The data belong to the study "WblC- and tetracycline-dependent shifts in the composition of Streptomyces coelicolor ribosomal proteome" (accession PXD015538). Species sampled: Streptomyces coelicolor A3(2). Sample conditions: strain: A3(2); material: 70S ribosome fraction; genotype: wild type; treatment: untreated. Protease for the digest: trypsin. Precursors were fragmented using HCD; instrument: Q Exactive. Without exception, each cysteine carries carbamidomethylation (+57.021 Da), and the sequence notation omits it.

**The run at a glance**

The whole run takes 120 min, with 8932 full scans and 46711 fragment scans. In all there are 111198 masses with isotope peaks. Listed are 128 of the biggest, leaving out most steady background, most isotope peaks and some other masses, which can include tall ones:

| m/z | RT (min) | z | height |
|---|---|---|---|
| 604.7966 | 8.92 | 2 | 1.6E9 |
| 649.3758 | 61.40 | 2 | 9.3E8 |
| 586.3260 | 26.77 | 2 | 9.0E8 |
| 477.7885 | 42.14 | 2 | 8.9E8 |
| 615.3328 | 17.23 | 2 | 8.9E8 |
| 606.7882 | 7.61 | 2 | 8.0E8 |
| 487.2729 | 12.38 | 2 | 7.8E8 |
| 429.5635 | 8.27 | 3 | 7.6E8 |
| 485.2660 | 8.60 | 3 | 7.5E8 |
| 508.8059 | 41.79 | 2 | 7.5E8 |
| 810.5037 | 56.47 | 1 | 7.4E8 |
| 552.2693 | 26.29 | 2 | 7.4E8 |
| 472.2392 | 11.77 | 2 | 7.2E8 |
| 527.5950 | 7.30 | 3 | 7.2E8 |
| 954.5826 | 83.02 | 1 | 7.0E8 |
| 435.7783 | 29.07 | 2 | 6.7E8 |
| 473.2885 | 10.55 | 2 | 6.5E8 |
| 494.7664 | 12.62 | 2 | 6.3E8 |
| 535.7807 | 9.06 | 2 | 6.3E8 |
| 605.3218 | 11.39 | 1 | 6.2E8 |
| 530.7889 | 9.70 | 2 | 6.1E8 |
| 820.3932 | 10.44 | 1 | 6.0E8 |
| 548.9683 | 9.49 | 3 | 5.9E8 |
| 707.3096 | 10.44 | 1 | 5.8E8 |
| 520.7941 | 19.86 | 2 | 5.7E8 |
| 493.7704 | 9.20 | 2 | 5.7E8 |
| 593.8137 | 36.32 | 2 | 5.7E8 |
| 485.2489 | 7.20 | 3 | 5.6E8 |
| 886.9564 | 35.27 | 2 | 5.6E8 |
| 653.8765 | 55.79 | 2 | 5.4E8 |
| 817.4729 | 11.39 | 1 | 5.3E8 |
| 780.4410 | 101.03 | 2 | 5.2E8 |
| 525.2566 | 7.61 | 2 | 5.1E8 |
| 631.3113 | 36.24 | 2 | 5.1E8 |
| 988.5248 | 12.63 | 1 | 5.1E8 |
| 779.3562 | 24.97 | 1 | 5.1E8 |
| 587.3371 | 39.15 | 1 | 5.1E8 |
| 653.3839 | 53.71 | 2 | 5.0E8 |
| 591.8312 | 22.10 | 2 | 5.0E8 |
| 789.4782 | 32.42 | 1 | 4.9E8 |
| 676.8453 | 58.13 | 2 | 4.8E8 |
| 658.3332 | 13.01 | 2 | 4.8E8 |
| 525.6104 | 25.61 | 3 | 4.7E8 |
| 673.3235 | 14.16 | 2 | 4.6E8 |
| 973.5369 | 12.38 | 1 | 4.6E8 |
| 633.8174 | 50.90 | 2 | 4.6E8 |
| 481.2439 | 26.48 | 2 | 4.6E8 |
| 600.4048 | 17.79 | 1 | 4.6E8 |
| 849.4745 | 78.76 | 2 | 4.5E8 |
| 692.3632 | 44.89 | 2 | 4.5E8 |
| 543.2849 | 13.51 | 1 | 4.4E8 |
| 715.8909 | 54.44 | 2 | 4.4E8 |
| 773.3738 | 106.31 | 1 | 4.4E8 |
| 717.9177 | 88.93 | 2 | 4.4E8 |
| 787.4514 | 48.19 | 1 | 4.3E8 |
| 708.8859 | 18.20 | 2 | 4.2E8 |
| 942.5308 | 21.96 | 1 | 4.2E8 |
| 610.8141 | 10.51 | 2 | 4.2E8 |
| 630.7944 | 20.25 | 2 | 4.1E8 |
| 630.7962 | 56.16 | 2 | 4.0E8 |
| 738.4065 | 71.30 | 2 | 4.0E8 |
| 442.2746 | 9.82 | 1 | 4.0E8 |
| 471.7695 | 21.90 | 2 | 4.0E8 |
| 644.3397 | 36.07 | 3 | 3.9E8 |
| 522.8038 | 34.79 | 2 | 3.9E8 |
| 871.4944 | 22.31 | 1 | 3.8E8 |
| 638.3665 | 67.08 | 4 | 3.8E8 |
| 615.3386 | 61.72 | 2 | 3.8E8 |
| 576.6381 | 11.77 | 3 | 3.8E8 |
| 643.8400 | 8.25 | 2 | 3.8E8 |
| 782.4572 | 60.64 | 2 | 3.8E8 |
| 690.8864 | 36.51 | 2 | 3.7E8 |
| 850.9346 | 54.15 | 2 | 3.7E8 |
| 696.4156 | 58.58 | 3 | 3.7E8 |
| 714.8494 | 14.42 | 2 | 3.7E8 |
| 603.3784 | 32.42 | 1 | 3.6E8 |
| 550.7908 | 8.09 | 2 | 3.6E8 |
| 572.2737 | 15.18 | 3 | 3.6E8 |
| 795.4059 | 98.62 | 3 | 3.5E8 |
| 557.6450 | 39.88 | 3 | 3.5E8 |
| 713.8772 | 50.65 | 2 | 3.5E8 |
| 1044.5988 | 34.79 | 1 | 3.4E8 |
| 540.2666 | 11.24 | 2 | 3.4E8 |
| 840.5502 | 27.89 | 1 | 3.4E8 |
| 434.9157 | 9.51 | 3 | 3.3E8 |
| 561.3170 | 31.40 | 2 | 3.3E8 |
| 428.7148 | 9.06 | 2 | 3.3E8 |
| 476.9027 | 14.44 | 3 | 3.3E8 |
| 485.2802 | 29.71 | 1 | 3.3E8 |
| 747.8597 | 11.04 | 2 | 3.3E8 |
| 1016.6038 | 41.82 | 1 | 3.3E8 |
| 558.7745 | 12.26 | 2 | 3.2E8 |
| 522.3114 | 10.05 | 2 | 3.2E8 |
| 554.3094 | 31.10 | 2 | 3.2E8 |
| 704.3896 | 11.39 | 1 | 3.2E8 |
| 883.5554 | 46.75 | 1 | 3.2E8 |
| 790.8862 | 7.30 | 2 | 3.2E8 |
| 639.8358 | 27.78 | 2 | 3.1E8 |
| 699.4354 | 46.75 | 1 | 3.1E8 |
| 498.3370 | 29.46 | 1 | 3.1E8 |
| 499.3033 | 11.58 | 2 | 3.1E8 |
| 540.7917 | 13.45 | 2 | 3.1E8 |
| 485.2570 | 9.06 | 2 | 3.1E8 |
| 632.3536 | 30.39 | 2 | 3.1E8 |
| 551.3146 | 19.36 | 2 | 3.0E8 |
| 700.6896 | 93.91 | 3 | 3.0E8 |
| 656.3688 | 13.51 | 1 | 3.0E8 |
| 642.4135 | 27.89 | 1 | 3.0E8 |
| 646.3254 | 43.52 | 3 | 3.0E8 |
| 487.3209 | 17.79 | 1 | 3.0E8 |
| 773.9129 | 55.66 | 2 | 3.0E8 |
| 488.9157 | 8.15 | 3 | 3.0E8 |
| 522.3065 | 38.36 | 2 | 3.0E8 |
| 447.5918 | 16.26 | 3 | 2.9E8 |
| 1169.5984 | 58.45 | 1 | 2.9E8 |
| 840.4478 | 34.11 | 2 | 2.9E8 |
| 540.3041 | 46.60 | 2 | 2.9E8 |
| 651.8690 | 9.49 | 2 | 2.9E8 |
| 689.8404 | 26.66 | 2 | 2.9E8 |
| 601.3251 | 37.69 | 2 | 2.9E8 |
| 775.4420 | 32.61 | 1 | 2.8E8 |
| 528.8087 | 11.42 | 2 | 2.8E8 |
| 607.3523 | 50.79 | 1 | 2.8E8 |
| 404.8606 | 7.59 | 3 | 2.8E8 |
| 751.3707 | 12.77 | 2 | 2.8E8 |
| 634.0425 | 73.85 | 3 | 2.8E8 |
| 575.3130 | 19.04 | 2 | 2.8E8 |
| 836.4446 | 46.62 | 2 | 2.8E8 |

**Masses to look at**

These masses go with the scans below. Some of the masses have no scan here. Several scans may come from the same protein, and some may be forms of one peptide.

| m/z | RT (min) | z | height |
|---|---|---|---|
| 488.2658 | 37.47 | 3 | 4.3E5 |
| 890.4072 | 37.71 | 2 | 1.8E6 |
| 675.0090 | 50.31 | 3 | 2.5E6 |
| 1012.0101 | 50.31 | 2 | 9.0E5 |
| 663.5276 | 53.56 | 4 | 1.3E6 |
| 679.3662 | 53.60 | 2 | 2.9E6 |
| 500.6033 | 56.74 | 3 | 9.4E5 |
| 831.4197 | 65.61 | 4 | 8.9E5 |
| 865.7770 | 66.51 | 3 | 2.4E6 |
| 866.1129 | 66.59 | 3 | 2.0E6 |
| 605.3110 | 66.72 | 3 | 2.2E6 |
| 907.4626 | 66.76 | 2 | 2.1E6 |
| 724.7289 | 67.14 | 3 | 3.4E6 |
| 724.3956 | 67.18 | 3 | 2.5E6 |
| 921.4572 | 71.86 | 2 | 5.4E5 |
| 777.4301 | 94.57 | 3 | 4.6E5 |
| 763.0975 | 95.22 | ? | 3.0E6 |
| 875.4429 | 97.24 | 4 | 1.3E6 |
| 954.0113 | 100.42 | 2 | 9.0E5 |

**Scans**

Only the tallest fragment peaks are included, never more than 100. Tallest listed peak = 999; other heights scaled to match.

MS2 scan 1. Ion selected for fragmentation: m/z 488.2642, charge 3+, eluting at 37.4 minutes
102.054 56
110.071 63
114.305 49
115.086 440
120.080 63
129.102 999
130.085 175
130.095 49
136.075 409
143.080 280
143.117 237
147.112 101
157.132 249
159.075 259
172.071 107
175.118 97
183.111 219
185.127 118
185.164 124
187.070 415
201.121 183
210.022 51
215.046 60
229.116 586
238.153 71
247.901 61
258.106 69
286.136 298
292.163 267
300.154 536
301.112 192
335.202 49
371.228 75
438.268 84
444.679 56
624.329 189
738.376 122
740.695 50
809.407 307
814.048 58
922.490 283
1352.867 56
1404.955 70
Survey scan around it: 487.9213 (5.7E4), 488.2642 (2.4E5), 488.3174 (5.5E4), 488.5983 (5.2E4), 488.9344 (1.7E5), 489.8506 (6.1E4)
Assigned peaks: y1 at 147.112 | y3 at 438.268 | y5 at 624.329 | y6 at 738.376 | y7 at 809.407 | y8 at 922.490 | b2 at 143.080 | y1-18 at 129.102 | y1-17 at 130.085 | b3-18 at 238.153 | a2 at 115.086 | int(DAV) at 286.136 | int(ALD) at 300.154 | int(NGE) at 301.112 | E immonium at 102.054 | Y immonium at 136.075
Candidates:
1. AALDAVIANGEYKK (99%)

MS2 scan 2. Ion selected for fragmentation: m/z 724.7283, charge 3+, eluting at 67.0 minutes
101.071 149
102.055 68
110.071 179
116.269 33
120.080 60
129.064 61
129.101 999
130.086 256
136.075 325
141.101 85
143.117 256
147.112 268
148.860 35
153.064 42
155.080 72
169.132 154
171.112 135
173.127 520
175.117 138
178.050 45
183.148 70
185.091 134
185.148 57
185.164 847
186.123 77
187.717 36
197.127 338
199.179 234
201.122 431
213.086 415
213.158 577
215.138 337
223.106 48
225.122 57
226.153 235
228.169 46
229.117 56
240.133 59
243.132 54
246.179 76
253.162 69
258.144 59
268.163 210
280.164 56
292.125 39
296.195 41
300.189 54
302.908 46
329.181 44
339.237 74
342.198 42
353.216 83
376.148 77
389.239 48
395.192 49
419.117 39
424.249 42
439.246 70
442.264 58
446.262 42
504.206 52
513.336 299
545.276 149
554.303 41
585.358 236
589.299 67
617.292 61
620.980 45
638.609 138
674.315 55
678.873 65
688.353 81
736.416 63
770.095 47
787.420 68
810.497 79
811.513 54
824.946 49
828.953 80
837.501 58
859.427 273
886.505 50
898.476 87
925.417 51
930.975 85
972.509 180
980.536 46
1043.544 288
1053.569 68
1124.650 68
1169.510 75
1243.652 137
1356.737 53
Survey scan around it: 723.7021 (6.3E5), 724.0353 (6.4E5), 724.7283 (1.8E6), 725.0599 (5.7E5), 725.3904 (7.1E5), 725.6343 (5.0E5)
Assigned peaks: y1 at 175.117 | y5 at 545.276 | y6 at 674.315 | y8 at 859.427 | y9 at 972.509 | y10 at 1043.544 | y12 at 1243.652 | y13 at 1356.737 | y13^2+ at 678.873 | b2 at 213.158 | a2 at 185.164 | int(PDY) at 376.148 | int(QLSL) at 442.264 | int(PDYQ) at 504.206 | Q immonium at 101.071 | E immonium at 102.055 | Y immonium at 136.075
Candidates:
1. VIVPDYQLSLAIGKEGQNAR as its M+1 isotope (90%)

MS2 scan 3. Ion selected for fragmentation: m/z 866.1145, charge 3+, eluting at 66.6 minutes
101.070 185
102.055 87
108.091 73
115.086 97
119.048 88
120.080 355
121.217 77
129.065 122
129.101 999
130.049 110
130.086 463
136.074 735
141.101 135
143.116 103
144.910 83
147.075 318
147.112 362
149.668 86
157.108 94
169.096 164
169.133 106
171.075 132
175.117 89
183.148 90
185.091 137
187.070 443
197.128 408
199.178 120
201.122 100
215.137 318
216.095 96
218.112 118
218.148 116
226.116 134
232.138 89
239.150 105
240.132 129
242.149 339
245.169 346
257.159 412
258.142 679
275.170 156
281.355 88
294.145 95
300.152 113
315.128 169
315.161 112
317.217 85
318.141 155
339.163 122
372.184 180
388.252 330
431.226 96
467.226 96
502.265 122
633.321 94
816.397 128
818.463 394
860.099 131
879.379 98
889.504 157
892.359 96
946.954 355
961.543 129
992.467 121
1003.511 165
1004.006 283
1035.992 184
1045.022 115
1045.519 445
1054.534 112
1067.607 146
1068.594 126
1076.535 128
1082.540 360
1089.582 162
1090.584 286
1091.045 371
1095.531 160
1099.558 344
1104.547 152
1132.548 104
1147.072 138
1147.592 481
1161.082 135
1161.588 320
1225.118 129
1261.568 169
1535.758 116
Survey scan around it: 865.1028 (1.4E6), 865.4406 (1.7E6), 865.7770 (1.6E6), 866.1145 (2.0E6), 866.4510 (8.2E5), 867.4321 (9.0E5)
Assigned peaks: y1 at 147.112 | y2 at 218.148 | y3 at 317.217 | y4 at 388.252 | y8 at 818.463 | y9 at 889.504 | y11 at 1089.582 | b9 at 879.379 | b10 at 992.467 | y1-18 at 129.101 | y1-17 at 130.086 | y2-17 at 201.122 | y20-17^2+ at 1045.022 | b2-18 at 171.075 | a3 at 218.112 | int(AAP) at 240.132 | int(GIA) at 242.149 | int(VEA) at 300.152 | int(GEQ) at 315.128 | int(PYG) at 318.141 | int(PYGI) at 431.226 | int(PYGIA) at 502.265 | Q immonium at 101.070 | E immonium at 102.055 | F immonium at 120.080 | Y immonium at 136.074 | y20-17^2+ iso1 at 1045.519 | y11 iso1 at 1090.584
Candidates:
1. TSGGGKDFELVGEQVEAAPYGIAVAK as its M+3 isotope (90%)

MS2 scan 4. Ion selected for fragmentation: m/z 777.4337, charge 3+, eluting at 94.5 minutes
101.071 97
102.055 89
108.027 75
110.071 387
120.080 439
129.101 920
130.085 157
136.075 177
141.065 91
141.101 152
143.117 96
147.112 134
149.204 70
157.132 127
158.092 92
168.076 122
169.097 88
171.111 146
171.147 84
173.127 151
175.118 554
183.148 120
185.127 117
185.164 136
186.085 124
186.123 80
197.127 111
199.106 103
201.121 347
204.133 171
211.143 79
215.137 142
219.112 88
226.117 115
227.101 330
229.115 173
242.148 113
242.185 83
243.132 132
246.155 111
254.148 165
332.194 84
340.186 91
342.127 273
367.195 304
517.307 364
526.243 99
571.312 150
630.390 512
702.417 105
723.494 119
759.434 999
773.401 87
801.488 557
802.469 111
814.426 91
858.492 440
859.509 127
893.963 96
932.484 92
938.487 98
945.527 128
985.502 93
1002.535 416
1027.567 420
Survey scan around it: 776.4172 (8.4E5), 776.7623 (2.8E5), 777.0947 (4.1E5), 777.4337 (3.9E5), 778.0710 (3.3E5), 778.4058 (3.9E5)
Assigned peaks: y1 at 175.118 | y2 at 246.155 | y5 at 517.307 | y6 at 630.390 | y7 at 759.434 | y8 at 858.492 | y9 at 945.527 | b2 at 242.185 | b6 at 702.417 | b7 at 801.488 | b9 at 1027.567 | y1-17 at 158.092 | b3-18^2+ at 186.123 | int(LFA) at 332.194 | int(PEI) at 340.186 | E immonium at 102.055 | F immonium at 120.080
Candidates:
1. KLFALEVPEIADGSVEISAIAR as its M+2 isotope (99%)

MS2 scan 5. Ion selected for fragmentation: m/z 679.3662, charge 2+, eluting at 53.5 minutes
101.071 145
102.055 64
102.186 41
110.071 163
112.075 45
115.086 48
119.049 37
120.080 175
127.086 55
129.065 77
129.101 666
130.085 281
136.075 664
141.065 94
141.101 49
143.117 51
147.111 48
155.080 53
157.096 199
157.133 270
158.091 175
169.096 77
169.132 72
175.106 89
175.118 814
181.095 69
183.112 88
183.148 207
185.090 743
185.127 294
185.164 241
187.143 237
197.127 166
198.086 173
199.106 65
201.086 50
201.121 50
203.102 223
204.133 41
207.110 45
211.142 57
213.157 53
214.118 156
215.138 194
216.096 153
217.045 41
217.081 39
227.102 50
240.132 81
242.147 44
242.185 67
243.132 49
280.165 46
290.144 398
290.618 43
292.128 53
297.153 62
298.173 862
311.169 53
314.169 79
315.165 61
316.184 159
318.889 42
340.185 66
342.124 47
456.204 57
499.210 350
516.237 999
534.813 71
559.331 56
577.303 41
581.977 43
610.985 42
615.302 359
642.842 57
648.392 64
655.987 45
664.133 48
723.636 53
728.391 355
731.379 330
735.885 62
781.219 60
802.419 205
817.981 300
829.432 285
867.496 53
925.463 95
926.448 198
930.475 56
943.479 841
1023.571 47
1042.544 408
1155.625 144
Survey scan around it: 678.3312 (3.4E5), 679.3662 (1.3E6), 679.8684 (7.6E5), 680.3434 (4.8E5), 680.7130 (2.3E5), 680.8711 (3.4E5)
Assigned peaks: y1 at 175.118 | y2 at 290.144 | y4 at 516.237 | y5 at 615.302 | y6 at 728.391 | y7 at 829.432 | y8 at 943.479 | y9 at 1042.544 | y10 at 1155.625 | b2 at 203.102 | b3 at 316.184 | y1-17 at 158.091 | y4-17 at 499.210 | y8-18 at 925.463 | y8-17 at 926.448 | b2-18 at 185.090 | b3-18 at 298.173 | a2 at 175.106 | int(VP-28) at 169.132 | int(LV-28) at 185.164 | int(TL-28) at 187.143 | int(VP) at 197.127 | int(NT-18) at 198.086 | int(PE-28) at 199.106 | int(LV) at 213.157 | int(VN) at 214.118 | int(TL) at 215.138 | int(NT) at 216.096 | int(PE) at 227.102 | int(VNT-18) at 297.153 | int(VNT) at 315.165 | int(PED) at 342.124 | E immonium at 102.055
Candidates:
1. TTLVNTLVPEDR (99%)

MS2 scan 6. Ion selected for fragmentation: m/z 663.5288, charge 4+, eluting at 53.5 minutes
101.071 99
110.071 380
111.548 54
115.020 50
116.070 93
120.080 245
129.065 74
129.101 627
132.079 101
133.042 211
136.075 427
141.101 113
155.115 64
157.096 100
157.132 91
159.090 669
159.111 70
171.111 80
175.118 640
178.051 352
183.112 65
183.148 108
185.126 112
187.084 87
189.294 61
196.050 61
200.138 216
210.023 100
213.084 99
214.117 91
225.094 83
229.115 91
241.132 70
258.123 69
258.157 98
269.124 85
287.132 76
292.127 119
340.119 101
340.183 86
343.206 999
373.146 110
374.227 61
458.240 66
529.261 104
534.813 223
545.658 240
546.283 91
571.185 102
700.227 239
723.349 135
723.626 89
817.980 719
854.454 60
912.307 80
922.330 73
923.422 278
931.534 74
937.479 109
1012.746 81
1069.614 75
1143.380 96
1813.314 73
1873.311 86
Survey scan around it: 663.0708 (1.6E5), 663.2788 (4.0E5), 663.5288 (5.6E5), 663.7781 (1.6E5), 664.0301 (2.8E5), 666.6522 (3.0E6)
Assigned peaks: y1 at 175.118 | y3 at 343.206 | y4 at 458.240 | y5 at 529.261 | y7 at 723.349 | y9 at 923.422 | b5 at 571.185 | b6 at 700.227 | b8 at 912.307 | b10 at 1143.380 | int(DAW) at 373.146 | H immonium at 110.071 | C(cam) immonium at 133.042 | W immonium at 159.090
Candidates:
1. ACSHDEPDCALDAWVAEGHADPAR as its M+1 isotope (90%)

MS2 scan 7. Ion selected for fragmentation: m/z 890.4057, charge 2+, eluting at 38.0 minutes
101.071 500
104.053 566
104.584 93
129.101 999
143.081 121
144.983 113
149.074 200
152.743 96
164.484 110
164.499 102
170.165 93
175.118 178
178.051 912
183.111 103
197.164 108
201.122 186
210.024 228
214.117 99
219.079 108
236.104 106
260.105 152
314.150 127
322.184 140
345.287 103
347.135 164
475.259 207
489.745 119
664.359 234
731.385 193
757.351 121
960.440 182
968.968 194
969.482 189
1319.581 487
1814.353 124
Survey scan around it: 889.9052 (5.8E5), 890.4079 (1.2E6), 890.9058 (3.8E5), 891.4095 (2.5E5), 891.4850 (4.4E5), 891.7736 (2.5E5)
Assigned peaks: y1 at 175.118 | y4 at 475.259 | y6 at 731.385 | y8 at 960.440 | y11 at 1319.581 | b2 at 201.122 | b2-18 at 183.111 | b3-18 at 314.150 | int(SMQ) at 347.135 | Q immonium at 101.071 | M immonium at 104.053
Candidates:
1. ISMQPFDNDQQAQTR as its M+1 isotope (90%)

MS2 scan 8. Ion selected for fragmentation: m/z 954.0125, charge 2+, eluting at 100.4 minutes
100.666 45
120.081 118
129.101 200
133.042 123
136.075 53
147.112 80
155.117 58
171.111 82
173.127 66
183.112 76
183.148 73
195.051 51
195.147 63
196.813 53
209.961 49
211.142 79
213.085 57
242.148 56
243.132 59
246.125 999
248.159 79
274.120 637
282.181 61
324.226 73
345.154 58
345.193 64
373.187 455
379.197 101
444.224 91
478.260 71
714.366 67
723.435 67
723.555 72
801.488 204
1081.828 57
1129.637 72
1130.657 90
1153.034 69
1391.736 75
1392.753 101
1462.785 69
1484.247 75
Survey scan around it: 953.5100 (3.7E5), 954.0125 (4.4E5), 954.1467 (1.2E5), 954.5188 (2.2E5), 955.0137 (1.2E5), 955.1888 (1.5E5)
Assigned peaks: y1 at 147.112 | y2 at 248.159 | y3 at 379.197 | y7 at 801.488 | y13 at 1391.736 | y14 at 1462.785 | b2 at 274.120 | b3 at 373.187 | b4 at 444.224 | y1-18 at 129.101 | a1 at 133.042 | a2 at 246.125 | a3 at 345.193 | int(VA) at 171.111 | int(PL-28) at 183.148 | int(PL) at 211.142 | int(VAA) at 242.148 | int(PLL) at 324.226 | F immonium at 120.081
Candidates:
1. CLVAAFDGGLTPLLVMTK as its M+1 isotope (99%)

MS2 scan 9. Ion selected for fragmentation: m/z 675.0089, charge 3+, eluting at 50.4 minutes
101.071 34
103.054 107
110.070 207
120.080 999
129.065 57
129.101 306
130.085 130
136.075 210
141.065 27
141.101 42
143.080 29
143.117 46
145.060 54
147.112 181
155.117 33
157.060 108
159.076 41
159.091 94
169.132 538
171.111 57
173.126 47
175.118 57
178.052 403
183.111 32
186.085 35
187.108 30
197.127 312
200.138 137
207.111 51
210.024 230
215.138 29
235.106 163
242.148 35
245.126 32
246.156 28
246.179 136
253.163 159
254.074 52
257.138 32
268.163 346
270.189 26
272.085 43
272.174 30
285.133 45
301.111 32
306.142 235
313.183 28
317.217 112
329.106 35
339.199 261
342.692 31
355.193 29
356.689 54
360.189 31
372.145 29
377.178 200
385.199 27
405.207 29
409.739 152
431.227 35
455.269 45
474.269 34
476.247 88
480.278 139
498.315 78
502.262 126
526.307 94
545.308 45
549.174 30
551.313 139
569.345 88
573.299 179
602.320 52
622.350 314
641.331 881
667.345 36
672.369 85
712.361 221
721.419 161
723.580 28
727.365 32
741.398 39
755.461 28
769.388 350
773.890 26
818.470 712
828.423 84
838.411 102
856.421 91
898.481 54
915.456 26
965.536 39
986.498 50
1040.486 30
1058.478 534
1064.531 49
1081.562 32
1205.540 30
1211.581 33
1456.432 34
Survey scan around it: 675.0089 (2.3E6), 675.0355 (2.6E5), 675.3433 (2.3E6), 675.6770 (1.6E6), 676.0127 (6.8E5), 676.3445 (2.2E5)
Assigned peaks: y1 at 147.112 | y2 at 246.179 | y3 at 317.217 | y4 at 480.278 | y5 at 551.313 | y6 at 622.350 | y7 at 721.419 | y8 at 818.470 | y8^2+ at 409.739 | y9 at 965.536 | b2 at 270.189 | b5 at 455.269 | b6 at 526.307 | b7 at 641.331 | b8 at 712.361 | b8^2+ at 356.689 | b9 at 769.388 | b9^2+ at 385.199 | b10 at 856.421 | b12 at 1058.478 | b13 at 1205.540 | y1-18 at 129.101 | y1-17 at 130.085 | b2-17 at 253.163 | b10-18 at 838.411 | a6 at 498.315 | a9 at 741.398 | a10 at 828.423 | int(AG-28) at 101.071 | int(AG) at 129.065 | int(AA) at 143.080 | int(VA-28) at 143.117 | int(GS) at 145.060 | int(PV-28) at 169.132 | int(VA) at 171.111 | int(AGG) at 186.085 | int(PV) at 197.127 | int(AY-28) at 207.111 | int(AY) at 235.106 | int(VAA) at 242.148 | int(FP) at 245.126 | int(PVA) at 268.163 | int(GGAD) at 301.111 | int(AAY) at 306.142 | int(PVAA) at 339.199 | int(AAYA) at 377.178 | int(VAAY) at 405.207 | int(PVAAY) at 502.262 | int(PVAAYA) at 573.299 | F immonium at 120.080 | Y immonium at 136.075
Candidates:
1. LRAGGADAGSSDFPVAAYAVK (99%)

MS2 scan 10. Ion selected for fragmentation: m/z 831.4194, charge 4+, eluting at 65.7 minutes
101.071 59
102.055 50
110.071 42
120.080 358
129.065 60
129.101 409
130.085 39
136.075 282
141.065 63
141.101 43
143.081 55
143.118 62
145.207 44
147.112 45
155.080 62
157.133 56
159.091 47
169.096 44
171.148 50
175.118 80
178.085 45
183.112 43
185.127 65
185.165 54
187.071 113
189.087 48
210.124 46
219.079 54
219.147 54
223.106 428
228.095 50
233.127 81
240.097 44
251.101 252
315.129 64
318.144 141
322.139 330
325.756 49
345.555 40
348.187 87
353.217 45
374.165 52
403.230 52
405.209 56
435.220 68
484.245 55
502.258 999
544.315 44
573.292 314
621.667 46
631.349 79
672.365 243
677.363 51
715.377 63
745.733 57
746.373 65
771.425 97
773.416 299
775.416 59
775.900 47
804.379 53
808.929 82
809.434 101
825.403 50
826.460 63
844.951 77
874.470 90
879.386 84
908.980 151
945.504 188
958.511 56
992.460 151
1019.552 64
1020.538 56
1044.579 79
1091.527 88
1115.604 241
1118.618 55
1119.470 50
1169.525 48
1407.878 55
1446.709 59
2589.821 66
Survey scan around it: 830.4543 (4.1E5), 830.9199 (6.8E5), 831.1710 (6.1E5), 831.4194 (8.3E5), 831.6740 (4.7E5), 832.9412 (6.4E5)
Assigned peaks: y1 at 175.118 | y5 at 631.349 | y6 at 746.373 | y7 at 874.470 | y8 at 945.504 | y9 at 1044.579 | y10 at 1115.604 | y14^2+ at 773.416 | y15^2+ at 808.929 | y17^2+ at 908.980 | y18^2+ at 958.511 | b2 at 189.087 | b9 at 879.386 | b10 at 992.460 | b11 at 1091.527 | b3-18 at 228.095 | int(GEQ) at 315.129 | int(PYG) at 318.144 | int(YGIA) at 405.209 | Q immonium at 101.071 | E immonium at 102.055 | F immonium at 120.080 | Y immonium at 136.075 | y15^2+ iso1 at 809.434
Candidates:
1. TSGGGKDFELVGEQVEAAPYGIAVAKDNTQLR as its M+2 isotope (85%)
2. TSGGGKDFELVGEQ(+0.98)VEAAPYGIAVAKDNTQLR as its M+1 isotope (5%)

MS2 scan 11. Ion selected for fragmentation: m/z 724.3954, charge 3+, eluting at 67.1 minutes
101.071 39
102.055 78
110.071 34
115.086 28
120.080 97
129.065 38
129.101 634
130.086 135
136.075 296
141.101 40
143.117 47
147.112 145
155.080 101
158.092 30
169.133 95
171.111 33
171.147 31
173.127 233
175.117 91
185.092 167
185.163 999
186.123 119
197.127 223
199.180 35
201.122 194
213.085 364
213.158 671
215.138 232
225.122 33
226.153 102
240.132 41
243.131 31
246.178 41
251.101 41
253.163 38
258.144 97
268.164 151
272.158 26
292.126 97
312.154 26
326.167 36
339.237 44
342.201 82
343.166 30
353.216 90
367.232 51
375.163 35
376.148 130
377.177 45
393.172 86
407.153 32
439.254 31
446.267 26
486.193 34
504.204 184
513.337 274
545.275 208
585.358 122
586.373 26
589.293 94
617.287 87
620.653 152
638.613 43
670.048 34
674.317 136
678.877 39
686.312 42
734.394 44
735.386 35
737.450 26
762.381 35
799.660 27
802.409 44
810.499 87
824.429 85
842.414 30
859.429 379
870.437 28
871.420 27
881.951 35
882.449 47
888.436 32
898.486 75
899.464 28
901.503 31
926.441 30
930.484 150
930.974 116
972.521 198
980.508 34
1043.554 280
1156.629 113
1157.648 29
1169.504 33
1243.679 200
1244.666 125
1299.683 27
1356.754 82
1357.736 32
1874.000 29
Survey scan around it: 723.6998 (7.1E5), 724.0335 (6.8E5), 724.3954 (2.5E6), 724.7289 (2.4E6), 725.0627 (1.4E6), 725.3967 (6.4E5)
Assigned peaks: y1 at 175.117 | y5 at 545.275 | y6 at 674.317 | y7 at 802.409 | y8 at 859.429 | y9 at 972.521 | y10 at 1043.554 | y11 at 1156.629 | y12 at 1243.679 | y13 at 1356.754 | y13^2+ at 678.877 | y15^2+ at 824.429 | y16^2+ at 881.951 | y17^2+ at 930.484 | y17^3+ at 620.653 | b2 at 213.158 | y1-17 at 158.092 | y3-17 at 343.166 | y8-17 at 842.414 | y14-17^2+ at 734.394 | a2 at 185.163 | int(SLA) at 272.158 | int(VPD) at 312.154 | int(PDY) at 376.148 | int(DYQ) at 407.153 | int(PDYQ) at 504.204 | int(PDYQL) at 617.287 | Q immonium at 101.071 | E immonium at 102.055 | Y immonium at 136.075 | y16^2+ iso1 at 882.449
Candidates:
1. VIVPDYQLSLAIGKEGQNAR (99%)

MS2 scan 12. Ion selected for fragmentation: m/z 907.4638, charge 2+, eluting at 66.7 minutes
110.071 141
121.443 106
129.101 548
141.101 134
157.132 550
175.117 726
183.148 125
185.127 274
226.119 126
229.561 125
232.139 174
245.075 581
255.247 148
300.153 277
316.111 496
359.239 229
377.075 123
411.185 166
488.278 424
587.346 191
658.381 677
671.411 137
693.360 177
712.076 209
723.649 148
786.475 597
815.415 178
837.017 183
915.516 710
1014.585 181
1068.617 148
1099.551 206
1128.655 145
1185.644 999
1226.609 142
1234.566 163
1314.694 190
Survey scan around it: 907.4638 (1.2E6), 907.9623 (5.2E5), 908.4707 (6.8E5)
Assigned peaks: y1 at 175.117 | y3 at 359.239 | y4 at 488.278 | y5 at 587.346 | y6 at 658.381 | y7 at 786.475 | y8 at 915.516 | y9 at 1014.585 | y11 at 1185.644 | y12 at 1314.694 | y13^2+ at 693.360 | b2 at 185.127 | b3 at 300.153 | b4-18 at 411.185 | a2 at 157.132 | int(DE) at 245.075 | int(DEA) at 316.111
Candidates:
1. ALDEAEGNVEKAVEALR (99%)

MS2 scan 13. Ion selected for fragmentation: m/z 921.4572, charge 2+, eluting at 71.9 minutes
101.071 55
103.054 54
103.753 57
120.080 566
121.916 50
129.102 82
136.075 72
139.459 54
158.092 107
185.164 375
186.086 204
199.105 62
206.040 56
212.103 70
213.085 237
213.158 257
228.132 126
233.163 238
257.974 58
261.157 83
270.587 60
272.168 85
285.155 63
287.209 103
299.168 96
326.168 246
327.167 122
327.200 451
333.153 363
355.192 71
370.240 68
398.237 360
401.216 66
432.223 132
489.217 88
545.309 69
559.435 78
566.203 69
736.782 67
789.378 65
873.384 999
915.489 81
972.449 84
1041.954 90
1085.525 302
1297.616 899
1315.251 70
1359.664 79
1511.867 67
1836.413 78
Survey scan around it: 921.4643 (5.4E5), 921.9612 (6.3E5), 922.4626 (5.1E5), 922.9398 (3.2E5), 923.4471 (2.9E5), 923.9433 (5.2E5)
Assigned peaks: y2 at 272.168 | y4 at 489.217 | y8 at 873.384 | y9 at 972.449 | y10 at 1085.525 | y12 at 1297.616 | b2 at 213.158 | b3 at 327.200 | b4 at 398.237 | b5 at 545.309 | y1-17 at 158.092 | a2 at 185.164 | a4 at 370.240 | int(NA) at 186.086 | int(PD) at 213.085 | int(IN) at 228.132 | int(INA) at 299.168 | int(PDL) at 326.168 | int(NAF) at 333.153 | int(VPGT) at 355.192 | F immonium at 120.080
Candidates:
1. VINAFPDLVPGTEGCPR (99%)

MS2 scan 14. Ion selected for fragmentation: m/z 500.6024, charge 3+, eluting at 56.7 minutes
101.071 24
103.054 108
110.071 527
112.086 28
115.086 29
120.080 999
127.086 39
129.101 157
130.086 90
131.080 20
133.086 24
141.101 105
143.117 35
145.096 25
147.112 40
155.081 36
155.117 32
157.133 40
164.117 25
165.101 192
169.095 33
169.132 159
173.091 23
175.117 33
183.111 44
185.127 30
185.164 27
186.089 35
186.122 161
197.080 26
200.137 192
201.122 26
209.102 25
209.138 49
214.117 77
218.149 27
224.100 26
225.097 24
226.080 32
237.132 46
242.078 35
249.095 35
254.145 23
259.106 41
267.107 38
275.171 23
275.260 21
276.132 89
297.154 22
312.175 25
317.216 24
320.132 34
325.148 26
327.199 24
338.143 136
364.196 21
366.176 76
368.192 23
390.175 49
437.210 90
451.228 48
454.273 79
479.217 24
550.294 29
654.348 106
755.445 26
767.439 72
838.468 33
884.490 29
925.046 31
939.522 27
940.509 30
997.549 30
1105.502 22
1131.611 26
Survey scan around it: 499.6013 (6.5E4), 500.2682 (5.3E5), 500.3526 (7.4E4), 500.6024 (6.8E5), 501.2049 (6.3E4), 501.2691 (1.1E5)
Assigned peaks: y1 at 147.112 | y2 at 218.149 | y3 at 317.216 | y4 at 454.273 | y6 at 654.348 | y7 at 767.439 | y8 at 838.468 | y9 at 939.522 | b2 at 276.132 | b3 at 390.175 | y1-18 at 129.101 | y1-17 at 130.086 | y2-18 at 200.137 | y2-17 at 201.122 | b2-17 at 259.106 | int(AT-28) at 145.096 | int(AT-18) at 155.081 | int(AI-28) at 157.133 | int(AT) at 173.091 | int(AI) at 185.127 | int(NV-28) at 186.122 | int(HV-28) at 209.138 | int(NV) at 214.117 | int(HV) at 237.132 | int(EH-18) at 249.095 | int(EH) at 267.107 | int(AEH-18) at 320.132 | int(AEH) at 338.143 | int(EHV) at 366.176 | int(AEHV) at 437.210 | int(IAEH) at 451.228 | Q immonium at 101.071 | H immonium at 110.071 | F immonium at 120.080
Candidates:
1. FQNVATAIAEHVAK as its M+1 isotope (99%)

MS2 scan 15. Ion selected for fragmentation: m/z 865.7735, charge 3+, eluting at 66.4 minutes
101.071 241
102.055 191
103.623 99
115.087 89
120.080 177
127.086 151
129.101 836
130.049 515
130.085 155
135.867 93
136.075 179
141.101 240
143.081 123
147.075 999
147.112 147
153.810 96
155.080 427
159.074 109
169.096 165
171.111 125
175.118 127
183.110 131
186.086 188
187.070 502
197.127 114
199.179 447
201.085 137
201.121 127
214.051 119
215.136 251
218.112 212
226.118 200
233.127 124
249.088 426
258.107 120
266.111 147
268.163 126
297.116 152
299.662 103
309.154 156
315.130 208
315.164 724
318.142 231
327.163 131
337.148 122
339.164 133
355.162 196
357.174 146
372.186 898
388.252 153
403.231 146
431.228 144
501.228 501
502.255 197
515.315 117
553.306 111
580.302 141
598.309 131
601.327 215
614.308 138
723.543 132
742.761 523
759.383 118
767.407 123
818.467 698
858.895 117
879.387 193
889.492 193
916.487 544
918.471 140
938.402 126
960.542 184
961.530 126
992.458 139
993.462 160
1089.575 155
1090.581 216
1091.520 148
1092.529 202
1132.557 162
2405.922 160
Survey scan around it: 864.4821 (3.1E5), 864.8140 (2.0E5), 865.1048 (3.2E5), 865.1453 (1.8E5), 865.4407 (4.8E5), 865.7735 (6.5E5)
Assigned peaks: y1 at 147.112 | y4 at 388.252 | y8 at 818.467 | y9 at 889.492 | y10 at 960.542 | y11 at 1089.575 | b9 at 879.387 | b10 at 992.458 | b11 at 1091.520 | y1-18 at 129.101 | y1-17 at 130.085 | y2-17 at 201.121 | a3 at 218.112 | Q immonium at 101.071 | E immonium at 102.055 | F immonium at 120.080 | Y immonium at 136.075 | b10 iso1 at 993.462 | y11 iso1 at 1090.581 | b11 iso1 at 1092.529
Candidates:
1. TSGGGKDFELVGEQVEAAPYGIAVAK as its M+2 isotope (90%)

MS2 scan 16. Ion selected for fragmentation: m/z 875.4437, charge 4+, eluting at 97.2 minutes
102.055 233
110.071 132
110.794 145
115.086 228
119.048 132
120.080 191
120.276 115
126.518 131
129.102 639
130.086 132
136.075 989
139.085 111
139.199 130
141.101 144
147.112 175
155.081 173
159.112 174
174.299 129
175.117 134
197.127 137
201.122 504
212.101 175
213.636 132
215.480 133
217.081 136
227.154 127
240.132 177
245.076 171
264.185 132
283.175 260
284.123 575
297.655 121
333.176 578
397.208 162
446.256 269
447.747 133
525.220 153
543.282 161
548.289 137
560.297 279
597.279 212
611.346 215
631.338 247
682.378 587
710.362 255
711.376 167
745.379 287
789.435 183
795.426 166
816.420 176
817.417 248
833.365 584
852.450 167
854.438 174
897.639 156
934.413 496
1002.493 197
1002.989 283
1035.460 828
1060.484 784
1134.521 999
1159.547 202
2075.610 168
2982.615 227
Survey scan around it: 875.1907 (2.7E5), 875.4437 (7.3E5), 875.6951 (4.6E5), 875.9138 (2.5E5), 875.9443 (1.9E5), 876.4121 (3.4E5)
Assigned peaks: y1 at 147.112 | y3 at 333.176 | y4 at 446.256 | y5 at 560.297 | y6 at 631.338 | y7 at 745.379 | y8 at 816.420 | y10 at 1060.484 | y11 at 1159.547 | y19^2+ at 1002.493 | b3 at 240.132 | b9 at 852.450 | y1-18 at 129.102 | y1-17 at 130.086 | y5-17 at 543.282 | a2 at 115.086 | int(PGK) at 283.175 | int(PAD) at 284.123 | int(PADL) at 397.208 | int(PADLEA) at 597.279 | int(PGKTVQ) at 611.346 | E immonium at 102.055 | Y immonium at 136.075 | y8 iso1 at 817.417 | y19^2+ iso1 at 1002.989
Candidates:
1. AAPADLEALLASEIEPGKTVQAYVDEANANLGEK as its M+1 isotope (90%)

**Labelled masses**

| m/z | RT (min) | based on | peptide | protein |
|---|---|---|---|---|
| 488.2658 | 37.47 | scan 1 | AALDAVIANGEYKK | atrA |
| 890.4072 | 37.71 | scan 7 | ISMQPFDNDQQAQTR as its M+1 isotope | atrA |
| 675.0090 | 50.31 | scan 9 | LRAGGADAGSSDFPVAAYAVK | atrA |
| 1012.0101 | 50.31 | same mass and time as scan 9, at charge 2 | LRAGGADAGSSDFPVAAYAVK | atrA |
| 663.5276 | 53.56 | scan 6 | ACSHDEPDCALDAWVAEGHADPAR as its M+1 isotope | rsgA |
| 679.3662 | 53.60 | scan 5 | TTLVNTLVPEDR | rsgA |
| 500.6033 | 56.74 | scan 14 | FQNVATAIAEHVAK as its M+1 isotope | tsf |
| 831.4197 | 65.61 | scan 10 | TSGGGKDFELVGEQVEAAPYGIAVAKDNTQLR as its M+2 isotope | atrA |
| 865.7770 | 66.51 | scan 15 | TSGGGKDFELVGEQVEAAPYGIAVAK as its M+2 isotope | atrA |
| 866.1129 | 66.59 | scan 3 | TSGGGKDFELVGEQVEAAPYGIAVAK as its M+3 isotope | atrA |
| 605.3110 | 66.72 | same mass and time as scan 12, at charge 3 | ALDEAEGNVEKAVEALR | tsf |
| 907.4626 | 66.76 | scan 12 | ALDEAEGNVEKAVEALR | tsf |
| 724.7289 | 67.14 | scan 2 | VIVPDYQLSLAIGKEGQNAR as its M+1 isotope | nusA |
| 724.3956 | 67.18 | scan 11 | VIVPDYQLSLAIGKEGQNAR | nusA |
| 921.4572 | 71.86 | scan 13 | VINAFPDLVPGTEGCPR | rsgA |
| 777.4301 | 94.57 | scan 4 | KLFALEVPEIADGSVEISAIAR as its M+2 isotope | nusA |
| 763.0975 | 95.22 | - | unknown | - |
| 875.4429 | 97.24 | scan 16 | AAPADLEALLASEIEPGKTVQAYVDEANANLGEK as its M+1 isotope | tsf |
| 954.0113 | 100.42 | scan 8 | CLVAAFDGGLTPLLVMTK as its M+1 isotope | rsgA |

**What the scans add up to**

- Scans 1, 3, 7, 9, 10 and 15: 5 peptides of Periplasmic binding protein (atrA, Q9RGW8). These scans cover residues 215-282 and 287-300 of its 321 residues.
- Scans 2, 4 and 11: 2 peptides of Transcription termination/antitermination protein NusA (nusA, Q9KYR1). These scans cover residues 187-208 and 288-307 of its 340 residues.
- Scans 5, 6, 8 and 13: 4 peptides of Small ribosomal subunit biogenesis GTPase RsgA (rsgA, Q9K4A8). These scans cover residues 142-159, 216-227 and 280-320 of its 337 residues.
- Scans 12, 14 and 16: 3 peptides of Elongation factor Ts (tsf, O31213). These scans cover residues 26-42 and 91-138 of its 278 residues.